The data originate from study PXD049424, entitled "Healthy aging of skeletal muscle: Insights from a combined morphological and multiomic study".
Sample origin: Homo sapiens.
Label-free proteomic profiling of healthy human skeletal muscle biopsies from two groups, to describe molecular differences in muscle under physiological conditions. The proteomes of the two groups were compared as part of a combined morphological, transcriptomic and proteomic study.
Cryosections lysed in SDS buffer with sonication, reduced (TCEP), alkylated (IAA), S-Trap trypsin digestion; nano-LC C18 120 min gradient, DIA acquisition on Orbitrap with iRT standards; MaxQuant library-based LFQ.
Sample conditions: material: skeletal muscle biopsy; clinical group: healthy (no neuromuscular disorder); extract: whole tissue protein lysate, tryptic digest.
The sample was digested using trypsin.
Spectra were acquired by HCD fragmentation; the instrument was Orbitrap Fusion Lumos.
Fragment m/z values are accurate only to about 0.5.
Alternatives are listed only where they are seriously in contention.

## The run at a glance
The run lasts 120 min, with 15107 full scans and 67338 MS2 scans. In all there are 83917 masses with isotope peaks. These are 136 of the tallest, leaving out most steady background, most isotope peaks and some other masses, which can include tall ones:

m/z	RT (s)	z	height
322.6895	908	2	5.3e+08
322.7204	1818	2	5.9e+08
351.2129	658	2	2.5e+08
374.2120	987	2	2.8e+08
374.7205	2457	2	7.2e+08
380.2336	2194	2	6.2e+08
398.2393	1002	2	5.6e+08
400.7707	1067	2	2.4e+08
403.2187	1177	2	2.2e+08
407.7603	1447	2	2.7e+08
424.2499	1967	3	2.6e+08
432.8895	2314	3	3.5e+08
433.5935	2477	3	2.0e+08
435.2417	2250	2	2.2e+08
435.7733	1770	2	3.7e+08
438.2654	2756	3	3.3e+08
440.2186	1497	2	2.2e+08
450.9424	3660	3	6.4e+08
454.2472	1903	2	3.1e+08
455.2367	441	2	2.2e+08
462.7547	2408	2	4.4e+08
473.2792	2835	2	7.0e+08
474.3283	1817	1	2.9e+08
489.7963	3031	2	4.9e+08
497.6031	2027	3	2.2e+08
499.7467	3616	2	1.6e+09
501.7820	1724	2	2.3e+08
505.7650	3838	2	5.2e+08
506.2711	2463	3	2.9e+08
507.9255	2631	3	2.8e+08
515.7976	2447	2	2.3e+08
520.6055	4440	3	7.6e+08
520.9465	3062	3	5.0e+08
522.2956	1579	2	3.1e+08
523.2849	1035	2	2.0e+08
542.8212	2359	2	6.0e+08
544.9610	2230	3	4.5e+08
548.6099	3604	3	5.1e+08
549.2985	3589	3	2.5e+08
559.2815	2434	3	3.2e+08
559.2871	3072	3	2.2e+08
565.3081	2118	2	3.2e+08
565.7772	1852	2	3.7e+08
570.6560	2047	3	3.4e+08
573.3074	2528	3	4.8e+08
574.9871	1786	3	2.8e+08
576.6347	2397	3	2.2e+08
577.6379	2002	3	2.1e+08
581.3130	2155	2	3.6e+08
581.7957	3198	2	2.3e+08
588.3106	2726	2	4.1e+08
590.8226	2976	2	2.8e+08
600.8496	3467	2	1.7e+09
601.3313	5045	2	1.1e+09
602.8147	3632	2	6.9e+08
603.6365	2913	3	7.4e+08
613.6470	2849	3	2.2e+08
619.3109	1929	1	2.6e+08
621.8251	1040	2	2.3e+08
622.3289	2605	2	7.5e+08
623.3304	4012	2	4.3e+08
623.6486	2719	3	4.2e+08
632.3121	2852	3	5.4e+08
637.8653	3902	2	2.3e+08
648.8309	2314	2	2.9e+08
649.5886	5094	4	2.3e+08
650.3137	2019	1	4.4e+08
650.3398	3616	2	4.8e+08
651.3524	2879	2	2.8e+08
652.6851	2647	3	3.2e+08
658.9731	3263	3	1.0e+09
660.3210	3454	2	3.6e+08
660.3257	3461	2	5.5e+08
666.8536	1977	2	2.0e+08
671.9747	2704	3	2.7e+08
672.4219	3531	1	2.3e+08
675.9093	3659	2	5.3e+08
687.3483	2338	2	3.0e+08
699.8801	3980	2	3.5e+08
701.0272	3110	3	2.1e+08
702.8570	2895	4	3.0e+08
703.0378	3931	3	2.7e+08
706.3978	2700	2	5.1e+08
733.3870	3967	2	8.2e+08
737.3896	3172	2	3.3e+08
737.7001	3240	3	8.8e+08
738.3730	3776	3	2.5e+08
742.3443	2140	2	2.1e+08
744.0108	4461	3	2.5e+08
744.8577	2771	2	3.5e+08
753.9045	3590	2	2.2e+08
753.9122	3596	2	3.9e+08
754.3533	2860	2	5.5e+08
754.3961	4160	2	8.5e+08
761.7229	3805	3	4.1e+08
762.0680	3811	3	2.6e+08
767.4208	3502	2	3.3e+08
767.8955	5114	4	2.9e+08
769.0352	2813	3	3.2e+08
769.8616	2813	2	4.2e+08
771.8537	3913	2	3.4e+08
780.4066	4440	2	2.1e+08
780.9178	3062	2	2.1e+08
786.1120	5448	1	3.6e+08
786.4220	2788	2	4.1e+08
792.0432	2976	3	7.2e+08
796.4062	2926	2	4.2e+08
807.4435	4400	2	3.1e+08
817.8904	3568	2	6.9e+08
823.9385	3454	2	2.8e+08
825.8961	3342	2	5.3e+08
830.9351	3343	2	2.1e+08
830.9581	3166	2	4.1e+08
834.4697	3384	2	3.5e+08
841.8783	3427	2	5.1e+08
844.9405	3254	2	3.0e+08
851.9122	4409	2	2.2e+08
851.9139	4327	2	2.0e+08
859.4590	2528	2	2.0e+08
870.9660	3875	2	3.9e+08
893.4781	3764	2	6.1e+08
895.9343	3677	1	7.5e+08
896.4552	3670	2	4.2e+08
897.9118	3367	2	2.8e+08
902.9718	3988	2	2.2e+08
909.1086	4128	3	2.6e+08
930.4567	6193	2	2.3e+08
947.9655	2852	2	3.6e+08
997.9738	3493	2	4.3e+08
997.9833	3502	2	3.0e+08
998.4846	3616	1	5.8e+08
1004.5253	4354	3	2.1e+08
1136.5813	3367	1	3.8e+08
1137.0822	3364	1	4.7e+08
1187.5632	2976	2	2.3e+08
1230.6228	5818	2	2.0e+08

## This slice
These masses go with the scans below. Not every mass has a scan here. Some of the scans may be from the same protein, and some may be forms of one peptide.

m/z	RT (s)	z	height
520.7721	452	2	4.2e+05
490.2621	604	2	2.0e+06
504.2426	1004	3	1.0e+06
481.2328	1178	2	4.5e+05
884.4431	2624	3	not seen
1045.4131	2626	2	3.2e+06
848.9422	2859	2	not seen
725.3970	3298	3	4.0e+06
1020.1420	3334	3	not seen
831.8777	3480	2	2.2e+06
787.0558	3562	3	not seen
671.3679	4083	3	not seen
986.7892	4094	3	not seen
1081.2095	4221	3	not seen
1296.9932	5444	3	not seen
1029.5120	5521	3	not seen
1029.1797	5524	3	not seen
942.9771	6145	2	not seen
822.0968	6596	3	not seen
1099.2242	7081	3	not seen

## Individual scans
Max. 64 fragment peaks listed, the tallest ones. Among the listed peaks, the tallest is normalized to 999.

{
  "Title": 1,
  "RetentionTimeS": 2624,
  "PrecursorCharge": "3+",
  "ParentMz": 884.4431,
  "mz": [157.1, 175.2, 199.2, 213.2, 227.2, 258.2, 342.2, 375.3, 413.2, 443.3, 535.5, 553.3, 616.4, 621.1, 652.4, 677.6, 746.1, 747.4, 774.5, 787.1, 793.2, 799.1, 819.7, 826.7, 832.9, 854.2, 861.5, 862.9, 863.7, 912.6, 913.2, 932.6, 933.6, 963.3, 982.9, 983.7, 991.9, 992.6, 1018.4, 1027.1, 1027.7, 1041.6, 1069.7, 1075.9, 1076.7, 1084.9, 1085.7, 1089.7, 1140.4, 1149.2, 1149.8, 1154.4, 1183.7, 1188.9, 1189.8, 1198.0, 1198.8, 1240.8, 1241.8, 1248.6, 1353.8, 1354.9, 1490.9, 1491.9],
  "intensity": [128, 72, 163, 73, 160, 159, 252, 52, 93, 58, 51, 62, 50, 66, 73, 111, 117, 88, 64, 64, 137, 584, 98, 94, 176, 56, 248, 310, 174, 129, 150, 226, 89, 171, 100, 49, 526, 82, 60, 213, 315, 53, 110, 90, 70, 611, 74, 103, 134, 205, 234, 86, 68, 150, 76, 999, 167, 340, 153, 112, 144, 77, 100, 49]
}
Peptide: GVTPEDAGTVSFHLGNHASSAQLTVR (prob. 99%)
Ion assignments:
y23²⁺ 1198.0
y21²⁺ 1084.9
y23³⁺ 799.1
y19²⁺ 991.9
y12 1240.8
y16²⁺ 862.9
y8 861.5
y9 932.6
y20²⁺ 1027.1
y22²⁺ 1149.2
y24³⁺ 832.9
y18²⁺ 963.3
b3 258.2
y12 iso1 1241.8
y13 1353.8
y22-H2O²⁺ 1140.4
y17²⁺ 912.6
b2 157.1
y14²⁺ 746.1
y13²⁺ 677.6
y10 1069.7
b20²⁺ or y19-H2O²⁺ 982.9
y14 1490.9
y15²⁺ 819.7
b25³⁺ or y24-H2O³⁺ 826.7
y9 iso1 933.6
y13 iso1 1354.9
b7-H2O 652.4
y1 175.2
y11 1183.7
y7 774.5
y16-H2O²⁺ 854.2
y3 375.3
y10²⁺ 535.5
y5 616.4
y14 iso1 1491.9

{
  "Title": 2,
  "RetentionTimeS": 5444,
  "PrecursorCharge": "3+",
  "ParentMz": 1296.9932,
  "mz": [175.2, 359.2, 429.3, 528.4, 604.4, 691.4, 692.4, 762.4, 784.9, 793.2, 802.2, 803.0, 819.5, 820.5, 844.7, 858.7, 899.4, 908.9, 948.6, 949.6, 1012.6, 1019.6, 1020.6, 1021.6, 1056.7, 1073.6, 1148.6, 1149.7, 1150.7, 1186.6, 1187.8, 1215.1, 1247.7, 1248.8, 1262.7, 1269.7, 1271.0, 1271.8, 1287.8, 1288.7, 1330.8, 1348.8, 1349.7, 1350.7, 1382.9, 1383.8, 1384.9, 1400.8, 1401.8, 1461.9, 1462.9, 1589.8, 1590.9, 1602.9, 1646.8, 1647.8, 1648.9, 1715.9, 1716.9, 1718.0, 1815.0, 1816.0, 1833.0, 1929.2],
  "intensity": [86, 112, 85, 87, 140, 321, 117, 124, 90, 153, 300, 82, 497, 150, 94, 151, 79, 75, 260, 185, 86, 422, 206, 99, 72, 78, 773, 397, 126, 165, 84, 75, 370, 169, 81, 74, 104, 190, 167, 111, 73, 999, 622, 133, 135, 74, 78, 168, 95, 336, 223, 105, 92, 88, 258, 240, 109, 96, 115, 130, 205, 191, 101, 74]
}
Peptide: FAISQSGASHSLTISDLVLEDAGQITVEAEGASSSAALR (prob. 99%)
Ion assignments:
y14 1348.8
y12 1148.6
y14 iso1 1349.7
y9 819.5
y11 1019.6
y12 iso1 1149.7
y13 1247.7
y15 1461.9
y7 or b7 691.4
b16²⁺ 802.2
y10 948.6
y17 1646.8
y17 iso1 1647.8
y15 iso1 1462.9
y11 iso1 1020.6
b18 1815.0
b18 iso1 1816.0
y10 iso1 949.6
y13 iso1 1248.8
b14 1400.8
b13 1287.8
b12 1186.6
b17²⁺ 858.7
y9 iso1 820.5
y6 604.4
y18 1718.0
b8 or y8 762.4
b17 iso1 1716.9
y3 359.2
b13 iso1 1288.7
y16 1589.8
y19 1833.0
b17 1715.9
b14 iso1 1401.8
y16 iso1 1590.9
b16 1602.9
y1 175.2
b12 iso1 1187.8
b11 1073.6
b24²⁺ 1215.1
b13-H2O 1269.7
y14-H2O 1330.8
b11-NH3 1056.7

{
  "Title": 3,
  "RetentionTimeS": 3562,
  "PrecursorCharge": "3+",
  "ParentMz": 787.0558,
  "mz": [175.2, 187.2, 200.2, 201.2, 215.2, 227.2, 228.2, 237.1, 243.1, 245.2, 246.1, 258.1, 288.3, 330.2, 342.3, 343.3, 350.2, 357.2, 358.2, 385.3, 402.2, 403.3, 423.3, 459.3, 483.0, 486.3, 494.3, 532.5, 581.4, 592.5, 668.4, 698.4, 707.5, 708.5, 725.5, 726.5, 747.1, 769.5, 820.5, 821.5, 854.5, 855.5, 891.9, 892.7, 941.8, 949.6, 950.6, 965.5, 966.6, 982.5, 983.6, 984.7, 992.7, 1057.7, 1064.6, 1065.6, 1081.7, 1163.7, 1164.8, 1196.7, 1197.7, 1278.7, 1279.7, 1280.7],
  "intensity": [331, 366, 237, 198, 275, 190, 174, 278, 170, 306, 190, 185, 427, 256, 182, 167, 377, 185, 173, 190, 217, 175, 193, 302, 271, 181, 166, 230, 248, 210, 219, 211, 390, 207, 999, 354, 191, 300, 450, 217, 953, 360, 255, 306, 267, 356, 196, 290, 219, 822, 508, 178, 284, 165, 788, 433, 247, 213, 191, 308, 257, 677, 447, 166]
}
Peptide: VHIIEDLEDVDVQEGSSATFR (prob. 99%)
Ion assignments:
y7 725.5
y8 854.5
y9 982.5
b9 1064.6
b11 1278.7
y9 iso1 983.6
b7 820.5
b11 iso1 1279.7
b9 iso1 1065.6
b6 707.5
b3 350.2
y8 iso1 855.5
b8 949.6
y7 iso1 726.5
y1 175.2
y11 1196.7
y9-NH3 965.5
b2 237.1
y11 iso1 1197.7
y5 581.4
y10 1081.7
y10-H2O²⁺ 532.5
y9-NH3 iso1 966.6
y6 668.4
b7 iso1 821.5
b10 1163.7
b5 592.5
b8 iso1 950.6
y3 423.3
b10 iso1 1164.8
y4 494.3

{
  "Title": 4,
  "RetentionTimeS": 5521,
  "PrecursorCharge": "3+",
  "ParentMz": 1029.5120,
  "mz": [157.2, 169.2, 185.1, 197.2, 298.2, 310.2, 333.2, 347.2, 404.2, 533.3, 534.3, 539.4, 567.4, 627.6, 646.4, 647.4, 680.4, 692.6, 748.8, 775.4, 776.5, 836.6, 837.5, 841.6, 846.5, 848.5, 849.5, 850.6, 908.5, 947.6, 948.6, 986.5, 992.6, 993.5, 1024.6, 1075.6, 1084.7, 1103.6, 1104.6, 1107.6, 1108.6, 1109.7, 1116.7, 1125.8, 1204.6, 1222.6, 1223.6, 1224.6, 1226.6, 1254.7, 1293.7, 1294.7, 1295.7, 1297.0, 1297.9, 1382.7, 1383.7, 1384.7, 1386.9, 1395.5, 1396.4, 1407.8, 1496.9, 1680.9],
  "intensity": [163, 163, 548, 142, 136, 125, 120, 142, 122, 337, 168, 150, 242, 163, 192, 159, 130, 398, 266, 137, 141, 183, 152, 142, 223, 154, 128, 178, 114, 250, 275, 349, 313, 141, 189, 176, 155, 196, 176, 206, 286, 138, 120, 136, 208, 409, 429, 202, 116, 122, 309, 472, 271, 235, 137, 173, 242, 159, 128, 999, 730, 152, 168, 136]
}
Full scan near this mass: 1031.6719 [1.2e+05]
Peptide: LALPVWR[Deamidated]PPDFEEELADC[Carbamidomethyl]TAELGETVK (prob. 65%) / LALPVWRPPDFEEELADC[Carbamidomethyl]TAELGETVK at M+1 (prob. 20%) / something else (prob. 15%)
A deamidated peptide is hard to tell from a heavier isotope of the unmodified one.
Ion assignments for the leading candidate:
y24²⁺ 1395.5
b2 185.1
y11 1222.6
y5 533.3
y12 1293.7
y9 947.6
y22²⁺ or b23-H2O²⁺ 1297.0
y8 846.5
y10 1107.6
y6 646.4
a2 157.2
y3 347.2
b13²⁺ 776.5
y7 775.4
b3 298.2
y20²⁺ 1125.8
b14 1680.9
b6 680.4
y20-H2O²⁺ 1116.7

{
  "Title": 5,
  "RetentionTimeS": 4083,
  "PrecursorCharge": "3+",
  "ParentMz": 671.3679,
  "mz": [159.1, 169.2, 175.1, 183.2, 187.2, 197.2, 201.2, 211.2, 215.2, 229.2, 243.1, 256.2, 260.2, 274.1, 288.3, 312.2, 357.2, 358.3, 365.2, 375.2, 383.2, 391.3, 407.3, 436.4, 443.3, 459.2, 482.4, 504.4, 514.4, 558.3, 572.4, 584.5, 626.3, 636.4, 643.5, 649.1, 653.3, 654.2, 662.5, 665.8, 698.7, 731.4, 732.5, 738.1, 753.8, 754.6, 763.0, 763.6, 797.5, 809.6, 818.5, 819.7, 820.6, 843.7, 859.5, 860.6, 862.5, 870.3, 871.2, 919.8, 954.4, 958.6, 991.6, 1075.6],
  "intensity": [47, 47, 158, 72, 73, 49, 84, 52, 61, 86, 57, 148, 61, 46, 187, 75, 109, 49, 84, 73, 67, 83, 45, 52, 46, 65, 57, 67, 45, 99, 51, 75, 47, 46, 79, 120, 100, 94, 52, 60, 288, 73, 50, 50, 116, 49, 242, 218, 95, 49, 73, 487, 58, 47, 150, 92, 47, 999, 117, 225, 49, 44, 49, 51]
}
Peptide: SSVTLEVELTRPWPELR (prob. 99%)
Ion assignments:
y14²⁺ 870.3
y13²⁺ 819.7
y11²⁺ 698.7
y12²⁺ 763.0
y15²⁺ or b16²⁺ 919.8
y2 288.3
y1 or b2 175.1
b3-H2O 256.2
y10²⁺ 649.1
b4-H2O 357.2
y6 797.5
y9²⁺ 584.5
b4 375.2
immonium W 159.1
b3 274.1
y4 514.4
b9 958.6

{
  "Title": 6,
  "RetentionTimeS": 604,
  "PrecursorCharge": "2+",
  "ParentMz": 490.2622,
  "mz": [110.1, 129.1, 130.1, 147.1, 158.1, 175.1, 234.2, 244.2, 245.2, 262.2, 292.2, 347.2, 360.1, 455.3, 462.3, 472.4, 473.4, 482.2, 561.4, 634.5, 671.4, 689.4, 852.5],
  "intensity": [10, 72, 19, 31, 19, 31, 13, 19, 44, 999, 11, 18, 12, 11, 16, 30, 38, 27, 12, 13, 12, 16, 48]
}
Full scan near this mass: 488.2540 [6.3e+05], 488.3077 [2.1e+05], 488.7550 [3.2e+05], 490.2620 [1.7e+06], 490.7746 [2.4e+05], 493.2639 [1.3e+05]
Peptide: KYPESLSR (prob. 98%)
Ion assignments:
y2 262.2
y2-NH3 245.2
y1 175.1

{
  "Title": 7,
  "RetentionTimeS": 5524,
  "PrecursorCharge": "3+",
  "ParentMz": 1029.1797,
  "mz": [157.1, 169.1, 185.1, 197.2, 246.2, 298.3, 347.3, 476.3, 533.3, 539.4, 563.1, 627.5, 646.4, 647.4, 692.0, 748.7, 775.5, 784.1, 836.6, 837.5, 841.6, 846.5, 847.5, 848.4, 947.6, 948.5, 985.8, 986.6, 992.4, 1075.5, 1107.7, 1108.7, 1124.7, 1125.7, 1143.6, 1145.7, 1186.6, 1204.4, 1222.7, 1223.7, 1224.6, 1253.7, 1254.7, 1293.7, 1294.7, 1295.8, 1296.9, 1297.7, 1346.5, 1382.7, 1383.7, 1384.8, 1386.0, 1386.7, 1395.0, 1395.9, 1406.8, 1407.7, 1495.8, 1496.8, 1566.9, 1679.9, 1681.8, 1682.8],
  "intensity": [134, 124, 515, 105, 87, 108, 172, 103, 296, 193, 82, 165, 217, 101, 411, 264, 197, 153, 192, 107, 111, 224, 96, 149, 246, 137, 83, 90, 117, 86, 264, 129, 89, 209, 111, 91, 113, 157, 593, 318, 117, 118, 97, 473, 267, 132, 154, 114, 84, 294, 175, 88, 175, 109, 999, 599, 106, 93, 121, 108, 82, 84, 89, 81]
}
Peptide: LALPVWRPPDFEEELADC[Carbamidomethyl]TAELGETVK (prob. 99%)
Ion assignments:
y24²⁺ 1395.0
y11 1222.7
b2 185.1
y12 1293.7
y11 iso1 1223.7
y5 533.3
y12 iso1 1294.7
y10 1107.7
y9 947.6
y8 846.5
y6 646.4
y20²⁺ 1125.7
y7 775.5
b7 836.6
y3 347.3
y22²⁺ or b23-H2O²⁺ 1296.9
y9 iso1 948.5
a2 157.1
y10 iso1 1108.7
b3 298.3
b7 iso1 837.5
y13 1406.8
y4 476.3
y6 iso1 647.4
y8 iso1 847.5
y13 iso1 1407.7
b10 1145.7
y2 246.2
y23²⁺ 1346.5
b14 1679.9

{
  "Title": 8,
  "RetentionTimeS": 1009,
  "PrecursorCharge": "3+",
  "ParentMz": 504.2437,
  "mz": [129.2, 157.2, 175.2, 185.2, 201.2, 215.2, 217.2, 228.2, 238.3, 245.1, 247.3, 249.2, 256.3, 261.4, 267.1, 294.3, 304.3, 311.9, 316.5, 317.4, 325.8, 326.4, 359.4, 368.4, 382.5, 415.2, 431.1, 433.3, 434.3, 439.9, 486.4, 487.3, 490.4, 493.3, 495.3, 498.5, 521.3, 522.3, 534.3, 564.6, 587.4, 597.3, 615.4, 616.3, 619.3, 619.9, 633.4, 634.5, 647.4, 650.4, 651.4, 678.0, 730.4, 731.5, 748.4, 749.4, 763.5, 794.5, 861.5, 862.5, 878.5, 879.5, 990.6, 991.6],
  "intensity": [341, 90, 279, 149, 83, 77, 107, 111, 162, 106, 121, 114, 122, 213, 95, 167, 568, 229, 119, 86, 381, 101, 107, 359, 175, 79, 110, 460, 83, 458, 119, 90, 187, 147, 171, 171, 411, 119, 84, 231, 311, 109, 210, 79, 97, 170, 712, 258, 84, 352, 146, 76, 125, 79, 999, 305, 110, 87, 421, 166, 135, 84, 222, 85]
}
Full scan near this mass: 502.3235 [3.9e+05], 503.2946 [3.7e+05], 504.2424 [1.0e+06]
Peptide: VGGC[Carbamidomethyl]FLNLMPQM[Oxidation]K (prob. 55%) / VGGC[Carbamidomethyl]FLNLM[Oxidation]PQMK (prob. 5%) / something else (prob. 40%)
The doubt is over which residue is modified.
Ion assignments for the leading candidate:
b7 748.4
y5-NH3 633.4
b8 861.5
b5 521.3
y5²⁺ 325.8
y5 650.4
a2 or y1-H2O 129.2
b7 iso1 749.4
y5-NH3 iso1 634.5
y8 990.6
y6²⁺ 382.5
precursor-H2O³⁺ 498.5
y2 294.3
b8 iso1 862.5
a5 493.3
y5 iso1 651.4
b7-H2O 730.4
b5 iso1 522.3
y6 763.5
b2 157.2
y8 iso1 991.6
y11²⁺ 678.0

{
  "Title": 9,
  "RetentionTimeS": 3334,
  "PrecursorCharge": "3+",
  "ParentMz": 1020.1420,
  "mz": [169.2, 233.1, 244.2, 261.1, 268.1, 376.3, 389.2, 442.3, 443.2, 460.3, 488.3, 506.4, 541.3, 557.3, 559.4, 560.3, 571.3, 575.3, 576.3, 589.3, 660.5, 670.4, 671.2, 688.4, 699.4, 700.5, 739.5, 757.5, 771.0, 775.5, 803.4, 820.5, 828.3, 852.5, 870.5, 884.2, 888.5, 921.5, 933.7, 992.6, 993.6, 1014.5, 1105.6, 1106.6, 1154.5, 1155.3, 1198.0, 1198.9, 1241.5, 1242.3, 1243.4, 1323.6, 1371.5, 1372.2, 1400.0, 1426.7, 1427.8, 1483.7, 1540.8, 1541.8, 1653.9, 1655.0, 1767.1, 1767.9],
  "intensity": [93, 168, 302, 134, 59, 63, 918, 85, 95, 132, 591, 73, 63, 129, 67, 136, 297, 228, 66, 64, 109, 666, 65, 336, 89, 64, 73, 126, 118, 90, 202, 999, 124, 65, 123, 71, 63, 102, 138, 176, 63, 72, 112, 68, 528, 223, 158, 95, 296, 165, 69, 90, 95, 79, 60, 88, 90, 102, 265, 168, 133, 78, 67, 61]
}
Peptide: AGMGPYSSPSEQ[Deamidated]VLLGGPSHLASEEESQGR (prob. 75%) / AGMGPYSSPSEQVLLGGPSHLASEEESQGR at M+1 (prob. 5%) / something else (prob. 20%)
A deamidated peptide is hard to tell from a heavier isotope of the unmodified one.
Ion assignments for the leading candidate:
a9 820.5
y22²⁺ 1154.5
y6-NH3 688.4
y15 1540.8
y9 992.6
y15 iso1 1541.8
y23²⁺ 1198.0
y18²⁺ 933.7
y16 1653.9
y24³⁺ 828.3
y15²⁺ 771.0
y10 1105.6
y8 921.5
y14 1483.7
y25²⁺ 1323.6
y13 iso1 1427.8
y13 1426.7
y16 iso1 1655.0
precursor-H2O³⁺ 1014.5
y17²⁺ 884.2
y10 iso1 1106.6
y17 1767.1
b8²⁺ 376.3
y9 iso1 993.6
y17 iso1 1767.9

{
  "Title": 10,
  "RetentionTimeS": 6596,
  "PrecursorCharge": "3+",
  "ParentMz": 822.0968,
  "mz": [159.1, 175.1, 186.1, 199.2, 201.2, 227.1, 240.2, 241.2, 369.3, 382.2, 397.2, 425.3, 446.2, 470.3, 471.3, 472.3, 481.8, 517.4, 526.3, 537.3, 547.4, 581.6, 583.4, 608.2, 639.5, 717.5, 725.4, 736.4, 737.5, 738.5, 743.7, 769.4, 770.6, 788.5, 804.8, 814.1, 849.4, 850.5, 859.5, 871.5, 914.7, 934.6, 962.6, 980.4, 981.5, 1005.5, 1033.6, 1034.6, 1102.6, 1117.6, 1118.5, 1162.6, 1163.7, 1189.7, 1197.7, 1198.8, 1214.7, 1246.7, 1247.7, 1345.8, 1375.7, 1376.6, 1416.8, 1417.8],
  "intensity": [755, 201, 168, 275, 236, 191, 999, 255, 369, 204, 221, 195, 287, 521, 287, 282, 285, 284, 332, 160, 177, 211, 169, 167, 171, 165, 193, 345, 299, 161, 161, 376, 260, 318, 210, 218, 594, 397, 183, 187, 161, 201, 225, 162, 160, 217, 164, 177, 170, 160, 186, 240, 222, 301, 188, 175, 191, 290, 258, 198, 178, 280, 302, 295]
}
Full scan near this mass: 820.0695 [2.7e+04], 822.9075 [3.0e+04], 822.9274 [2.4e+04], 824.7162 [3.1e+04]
Peptide: [Formyl]-LHEEAQLLAELSDQAAAVTWLK (prob. 80%) / something else (prob. 20%)
Ion assignments:
immonium W 159.1
b7 849.4
b7 iso1 850.5
b6 736.4
y7 788.5
y11 1189.7
y3 446.2
b8²⁺ 481.8
b9²⁺ 517.4
b10 1162.6
b8 962.6
b10 iso1 1163.7
a8 934.6
b7²⁺ 425.3
y8 859.5
y4 547.4
y10 1102.6
b5 608.2
y6 717.5
b9 1033.6
b4 537.3

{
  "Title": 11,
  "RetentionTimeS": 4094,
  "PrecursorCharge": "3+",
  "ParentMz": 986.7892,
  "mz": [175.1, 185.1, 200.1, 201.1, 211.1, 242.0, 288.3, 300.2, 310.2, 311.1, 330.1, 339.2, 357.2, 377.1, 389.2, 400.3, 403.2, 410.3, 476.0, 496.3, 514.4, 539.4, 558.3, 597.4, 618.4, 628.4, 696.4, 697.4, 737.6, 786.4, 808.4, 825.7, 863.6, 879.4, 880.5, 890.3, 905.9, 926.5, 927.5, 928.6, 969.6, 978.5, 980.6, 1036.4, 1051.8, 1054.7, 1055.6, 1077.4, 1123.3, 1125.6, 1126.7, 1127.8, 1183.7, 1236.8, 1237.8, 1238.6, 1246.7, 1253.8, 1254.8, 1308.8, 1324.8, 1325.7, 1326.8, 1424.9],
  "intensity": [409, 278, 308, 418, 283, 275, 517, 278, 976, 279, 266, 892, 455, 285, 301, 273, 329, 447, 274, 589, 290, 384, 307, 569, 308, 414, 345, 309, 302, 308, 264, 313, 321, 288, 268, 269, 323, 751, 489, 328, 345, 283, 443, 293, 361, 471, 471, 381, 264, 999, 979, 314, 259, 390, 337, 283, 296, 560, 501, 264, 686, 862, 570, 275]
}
Peptide: EVQAEAGTSATLSC[Carbamidomethyl]EVAQ[Deamidated]AQTEVTWYK (prob. 45%) / EVQAEAGTSATLSC[Carbamidomethyl]EVAQAQ[Deamidated]TEVTWYK (prob. 35%) / EVQAEAGTSATLSC[Carbamidomethyl]EVAQAQTEVTWYK at M+1 (prob. 15%)
Ion assignments for the leading candidate:
y9 1125.6
y2 310.2
b3-H2O 339.2
y11 1325.7
y7 926.5
y3 496.3
y11 iso1 1326.8
y4 597.4
y7 iso1 927.5
y8 1054.7
b3 357.2
b4-H2O 410.3
b6 628.4
y5 696.4
b8 786.4
b2-H2O 211.1
y12 1424.9
a4 400.3
y6-NH3 or b16-H2O²⁺ 808.4
b22-H2O²⁺ 1123.3

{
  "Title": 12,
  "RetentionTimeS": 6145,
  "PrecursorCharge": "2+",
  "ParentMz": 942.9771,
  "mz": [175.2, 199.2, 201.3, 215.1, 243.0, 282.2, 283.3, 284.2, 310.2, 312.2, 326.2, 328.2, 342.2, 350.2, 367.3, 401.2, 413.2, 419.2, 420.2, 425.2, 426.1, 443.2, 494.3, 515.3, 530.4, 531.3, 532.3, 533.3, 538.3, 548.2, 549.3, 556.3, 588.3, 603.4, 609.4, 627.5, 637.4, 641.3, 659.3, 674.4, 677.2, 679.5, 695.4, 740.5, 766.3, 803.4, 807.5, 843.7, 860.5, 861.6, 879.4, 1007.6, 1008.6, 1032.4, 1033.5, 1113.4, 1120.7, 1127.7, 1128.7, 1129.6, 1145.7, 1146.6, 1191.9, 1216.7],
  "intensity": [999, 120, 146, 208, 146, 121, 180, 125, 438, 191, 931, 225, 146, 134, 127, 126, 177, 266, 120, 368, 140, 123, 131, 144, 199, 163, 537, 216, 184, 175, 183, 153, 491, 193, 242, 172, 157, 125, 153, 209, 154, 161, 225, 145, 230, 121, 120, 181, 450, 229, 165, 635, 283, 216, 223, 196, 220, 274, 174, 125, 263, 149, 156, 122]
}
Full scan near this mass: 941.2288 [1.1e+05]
Peptide: LTILDLALGDSGQYVC[Trioxidation]R (prob. 90%)
Ion assignments:
y1 175.2
y2 326.2
b10-H2O 1007.6
y4 588.3
y7 860.5
b3-H2O 310.2
y3 425.2
b10-H2O iso1 1008.6
y10 1145.7
y7 iso1 861.6
b3 328.2
y9 1032.4
b2 215.1
b5-H2O 538.3
b5 556.3
y10 iso1 1146.6
b7 740.5
y3 iso1 426.1
y11 1216.7

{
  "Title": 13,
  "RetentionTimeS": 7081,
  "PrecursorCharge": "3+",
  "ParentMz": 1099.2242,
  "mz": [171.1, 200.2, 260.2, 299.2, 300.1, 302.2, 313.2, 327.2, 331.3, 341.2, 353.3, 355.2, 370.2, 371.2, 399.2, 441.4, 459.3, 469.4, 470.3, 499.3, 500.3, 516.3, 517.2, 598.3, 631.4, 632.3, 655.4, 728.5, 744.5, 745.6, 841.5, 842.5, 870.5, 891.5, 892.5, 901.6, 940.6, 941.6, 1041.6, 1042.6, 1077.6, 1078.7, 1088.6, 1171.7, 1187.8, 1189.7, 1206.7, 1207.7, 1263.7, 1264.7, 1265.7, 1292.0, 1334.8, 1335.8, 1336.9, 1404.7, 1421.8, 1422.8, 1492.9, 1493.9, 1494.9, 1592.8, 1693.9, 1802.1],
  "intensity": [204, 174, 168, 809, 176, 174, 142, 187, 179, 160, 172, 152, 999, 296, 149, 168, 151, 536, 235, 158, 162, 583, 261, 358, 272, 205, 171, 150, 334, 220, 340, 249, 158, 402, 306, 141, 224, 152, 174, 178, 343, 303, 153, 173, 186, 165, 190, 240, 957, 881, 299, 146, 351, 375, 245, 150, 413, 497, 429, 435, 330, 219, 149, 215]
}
Peptide: AVQAVEGGEVTFSVDLTVASAGEWFLDGQALK at M+1 (prob. 99%)
Ion assignments:
b4 370.2
y11 1263.7
y11 iso1 1264.7
b3 299.2
y5 516.3
b5 469.4
y14 iso1 1493.9
y14 1492.9
y13 1421.8
y8 891.5
b6 598.3
y12 1334.8
y9 1077.6
b9 841.5
y7 744.5
b4 iso1 371.2
y6 631.4
y5 iso1 517.2
b10 940.6
b2 171.1
y10 1206.7
y3 331.3
b11 1041.6
b12-NH3 1171.7
b4-NH3 353.3
b7 655.4
y4-H2O or a5 441.4
y2 260.2
y10-NH3 1189.7
y5-NH3 499.3
b10 iso1 941.6
y4 459.3
y13-NH3 or y27-H2O²⁺ 1404.7
y24²⁺ 1292.0
y3-H2O 313.2

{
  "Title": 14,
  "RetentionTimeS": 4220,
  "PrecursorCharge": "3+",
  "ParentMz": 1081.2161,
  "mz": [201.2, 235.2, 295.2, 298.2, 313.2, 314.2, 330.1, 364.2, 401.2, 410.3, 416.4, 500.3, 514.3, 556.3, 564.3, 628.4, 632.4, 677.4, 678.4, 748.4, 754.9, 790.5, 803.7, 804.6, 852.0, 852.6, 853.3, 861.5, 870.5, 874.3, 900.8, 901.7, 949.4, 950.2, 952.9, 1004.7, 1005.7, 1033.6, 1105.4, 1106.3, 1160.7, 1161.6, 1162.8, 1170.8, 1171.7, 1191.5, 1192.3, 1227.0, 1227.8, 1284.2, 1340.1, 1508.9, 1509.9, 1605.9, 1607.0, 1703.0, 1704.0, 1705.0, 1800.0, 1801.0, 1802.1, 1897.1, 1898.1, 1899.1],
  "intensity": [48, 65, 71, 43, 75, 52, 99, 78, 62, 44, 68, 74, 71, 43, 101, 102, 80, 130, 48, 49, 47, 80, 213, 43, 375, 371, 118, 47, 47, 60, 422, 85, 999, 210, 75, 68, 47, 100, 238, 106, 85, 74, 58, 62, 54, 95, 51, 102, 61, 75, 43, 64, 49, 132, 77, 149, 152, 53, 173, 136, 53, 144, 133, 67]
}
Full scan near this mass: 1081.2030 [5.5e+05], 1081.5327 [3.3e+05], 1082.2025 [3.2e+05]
Peptide: YAEEALLAGDPSQPPPPPLQHYLEQPVER (prob. 99%)
Ion assignments:
y16²⁺ 949.4
y15²⁺ 900.8
y14²⁺ 852.0
y19²⁺ or b21²⁺ 1105.4
y13²⁺ 803.7
y15 1800.0
y14 iso1 1704.0
y14 1703.0
y16 1897.1
y15 iso1 1801.0
y16 iso1 1898.1
y13 1605.9
b6 677.4
y22²⁺ 1227.0
y5 628.4
b5 564.3
y8 1033.6
y21²⁺ 1191.5
b7 790.5
b3 364.2
y13 iso1 1607.0
y4 500.3
b2 235.2
y12 1508.9
y9 1170.8
y9 iso1 1171.7
y12 iso1 1509.9
b6 iso1 678.4
b8 861.5
y7 870.5

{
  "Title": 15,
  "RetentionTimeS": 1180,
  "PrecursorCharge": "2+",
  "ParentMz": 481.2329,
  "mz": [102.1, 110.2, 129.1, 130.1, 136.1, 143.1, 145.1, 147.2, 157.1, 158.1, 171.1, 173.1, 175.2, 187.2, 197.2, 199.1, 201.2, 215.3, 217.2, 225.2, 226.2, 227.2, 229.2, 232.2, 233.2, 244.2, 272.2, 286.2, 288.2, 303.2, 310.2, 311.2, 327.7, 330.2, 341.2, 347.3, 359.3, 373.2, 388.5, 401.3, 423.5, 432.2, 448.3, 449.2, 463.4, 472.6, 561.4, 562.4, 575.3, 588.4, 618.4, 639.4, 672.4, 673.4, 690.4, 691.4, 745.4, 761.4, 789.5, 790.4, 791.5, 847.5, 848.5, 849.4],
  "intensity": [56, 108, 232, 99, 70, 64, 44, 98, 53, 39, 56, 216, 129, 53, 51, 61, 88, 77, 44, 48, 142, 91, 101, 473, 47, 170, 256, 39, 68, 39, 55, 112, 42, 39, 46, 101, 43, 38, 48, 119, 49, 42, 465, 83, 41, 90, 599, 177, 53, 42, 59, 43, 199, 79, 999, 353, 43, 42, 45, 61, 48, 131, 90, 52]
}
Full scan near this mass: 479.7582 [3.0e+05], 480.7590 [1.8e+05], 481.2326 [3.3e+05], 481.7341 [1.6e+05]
Peptide: DGVELTDGR (prob. 99%)
Ion assignments:
y6 690.4
y5 561.4
y2 232.2
y4 448.3
y6 iso1 691.4
b3 272.2
b2 173.1
y6-H2O 672.4
y5 iso1 562.4
a3 244.2
y1 175.2
b4 401.3
y3 347.3
precursor-H2O²⁺ 472.6
y4 iso1 449.2
y2-NH3 215.3
y1-H2O 157.1
y7 789.5
a2 145.1
y3-NH3 330.2
a4 373.2

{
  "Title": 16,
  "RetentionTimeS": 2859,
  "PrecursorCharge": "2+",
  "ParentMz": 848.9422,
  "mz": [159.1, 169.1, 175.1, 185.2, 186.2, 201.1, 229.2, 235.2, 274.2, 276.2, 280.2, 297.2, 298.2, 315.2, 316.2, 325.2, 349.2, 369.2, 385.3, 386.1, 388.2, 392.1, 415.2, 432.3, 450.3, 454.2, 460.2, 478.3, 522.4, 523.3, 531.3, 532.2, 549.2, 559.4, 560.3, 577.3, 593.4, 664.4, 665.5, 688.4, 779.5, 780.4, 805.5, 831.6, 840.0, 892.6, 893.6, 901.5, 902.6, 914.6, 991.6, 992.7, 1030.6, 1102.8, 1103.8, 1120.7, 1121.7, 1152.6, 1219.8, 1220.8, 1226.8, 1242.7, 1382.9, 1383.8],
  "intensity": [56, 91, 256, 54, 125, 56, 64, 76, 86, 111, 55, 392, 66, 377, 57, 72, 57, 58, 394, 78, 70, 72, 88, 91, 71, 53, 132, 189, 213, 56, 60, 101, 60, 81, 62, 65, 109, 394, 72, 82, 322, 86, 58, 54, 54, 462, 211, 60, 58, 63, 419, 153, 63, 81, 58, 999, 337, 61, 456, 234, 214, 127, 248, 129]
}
Peptide: EGQYVEVLDAAHPLR (prob. 99%)
Ion assignments:
y10 1120.7
y8 892.6
y11 1219.8
y9 991.6
y3 385.3
y6 664.4
b3-H2O 297.2
b3 315.2
y10 iso1 1121.7
y7 779.5
y1 175.1
y12 1382.9
y11 iso1 1220.8
y4 522.4
y8 iso1 893.6
b4 478.3
y9 iso1 992.7
b4-H2O 460.2
y12 iso1 1383.8
y5 593.4
b2-H2O 169.1
y7 iso1 780.4
b6-H2O 688.4
y10-H2O 1102.8
b5-H2O 559.4
y3 iso1 386.1
y6 iso1 665.5
a4 450.3
b5 577.3
b8-NH3 901.5
a5 549.2
y10-H2O iso1 1103.8
b7 805.5
a2 159.1
y4 iso1 523.3
precursor-H2O²⁺ 840.0

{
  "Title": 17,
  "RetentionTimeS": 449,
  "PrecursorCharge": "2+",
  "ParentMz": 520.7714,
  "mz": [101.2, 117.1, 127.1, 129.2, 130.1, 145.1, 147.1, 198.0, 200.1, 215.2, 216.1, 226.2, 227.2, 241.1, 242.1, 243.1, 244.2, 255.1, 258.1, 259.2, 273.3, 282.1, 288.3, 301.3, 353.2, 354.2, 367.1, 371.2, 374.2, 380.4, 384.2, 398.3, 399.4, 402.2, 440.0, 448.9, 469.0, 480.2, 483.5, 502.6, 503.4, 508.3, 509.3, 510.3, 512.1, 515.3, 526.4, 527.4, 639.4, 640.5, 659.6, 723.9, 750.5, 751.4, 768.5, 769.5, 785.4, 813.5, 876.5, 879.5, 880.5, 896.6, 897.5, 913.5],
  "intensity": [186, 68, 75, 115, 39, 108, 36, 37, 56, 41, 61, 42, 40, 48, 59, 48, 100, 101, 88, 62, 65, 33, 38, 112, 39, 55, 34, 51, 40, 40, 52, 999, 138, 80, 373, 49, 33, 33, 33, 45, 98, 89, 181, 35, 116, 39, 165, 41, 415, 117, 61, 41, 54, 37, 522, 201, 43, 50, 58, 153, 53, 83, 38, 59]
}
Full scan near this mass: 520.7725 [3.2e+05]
Peptide: GSQELQPGPK (prob. 99%)
Ion assignments:
y4 398.3
y7 768.5
y6 639.4
y8-H2O²⁺ 440.0
y7 iso1 769.5
y5-NH3 509.3
y5 526.4
y8-NH3 879.5
y4 iso1 399.4
y6 iso1 640.5
precursor-H2O²⁺ 512.1
y1-H2O 129.2
y3 301.3
b2 145.1
b3-H2O 255.1
y2 244.2
y5-H2O 508.3
y8 896.6
b4 402.2
b2-H2O 127.1
a2 117.1
b3 273.3
b9-H2O 876.5
y7-H2O 750.5
y8-NH3 iso1 880.5
b4-H2O 384.2
y8²⁺ 448.9
y2-H2O 226.2
y5 iso1 527.4
a4 374.2
y4-H2O 380.4
b5 515.3
y8 iso1 897.5
y1 147.1
y5-NH3 iso1 510.3

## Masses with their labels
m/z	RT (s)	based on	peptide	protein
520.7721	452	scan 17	GSQELQPGPK	OBSCN
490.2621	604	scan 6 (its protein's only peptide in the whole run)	KYPESLSR	ARID5B (rests on one peptide)
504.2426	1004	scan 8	VGGC[Carbamidomethyl]FLNLMPQM[Oxidation]K (uncertain)	ARHGEF7, if the peptide is right
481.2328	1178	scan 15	DGVELTDGR	OBSCN
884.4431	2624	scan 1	GVTPEDAGTVSFHLGNHASSAQLTVR	OBSCN
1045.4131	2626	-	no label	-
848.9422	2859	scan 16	EGQYVEVLDAAHPLR	OBSCN
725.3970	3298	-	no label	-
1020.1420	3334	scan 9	AGMGPYSSPSEQ[Deamidated]VLLGGPSHLASEEESQGR (uncertain)	OBSCN, if the peptide is right
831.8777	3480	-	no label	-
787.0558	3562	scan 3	VHIIEDLEDVDVQEGSSATFR	OBSCN
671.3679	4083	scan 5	SSVTLEVELTRPWPELR	OBSCN
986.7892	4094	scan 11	EVQAEAGTSATLSC[Carbamidomethyl]EVAQ[Deamidated]AQTEVTWYK (modification uncertain)	OBSCN
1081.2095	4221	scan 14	YAEEALLAGDPSQPPPPPLQHYLEQPVER	OBSCN
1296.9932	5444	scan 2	FAISQSGASHSLTISDLVLEDAGQITVEAEGASSSAALR	OBSCN
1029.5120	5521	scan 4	LALPVWR[Deamidated]PPDFEEELADC[Carbamidomethyl]TAELGETVK (uncertain)	OBSCN
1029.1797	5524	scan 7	LALPVWRPPDFEEELADC[Carbamidomethyl]TAELGETVK	OBSCN
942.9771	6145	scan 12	LTILDLALGDSGQYVC[Trioxidation]R	OBSCN
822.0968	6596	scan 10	[Formyl]-LHEEAQLLAELSDQAAAVTWLK (uncertain)	OBSCN, if the peptide is right
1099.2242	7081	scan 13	AVQAVEGGEVTFSVDLTVASAGEWFLDGQALK at M+1	OBSCN

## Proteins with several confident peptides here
- Scans 1, 2, 3, 4, 5, 7, 11, 12, 13, 14, 15, 16 and 17: 12 peptides of Obscurin (OBSCN, Q5VST9). These scans cover residues 67-83, 621-652, 1543-1569, 1944-1982, 2003-2019, 2325-2334, 3005-3025, 4221-4246, 4934-4942, 5625-5639, 5807-5835 and 6006-6032 of its 7968 residues. Scans 9 and 10 may belong here too.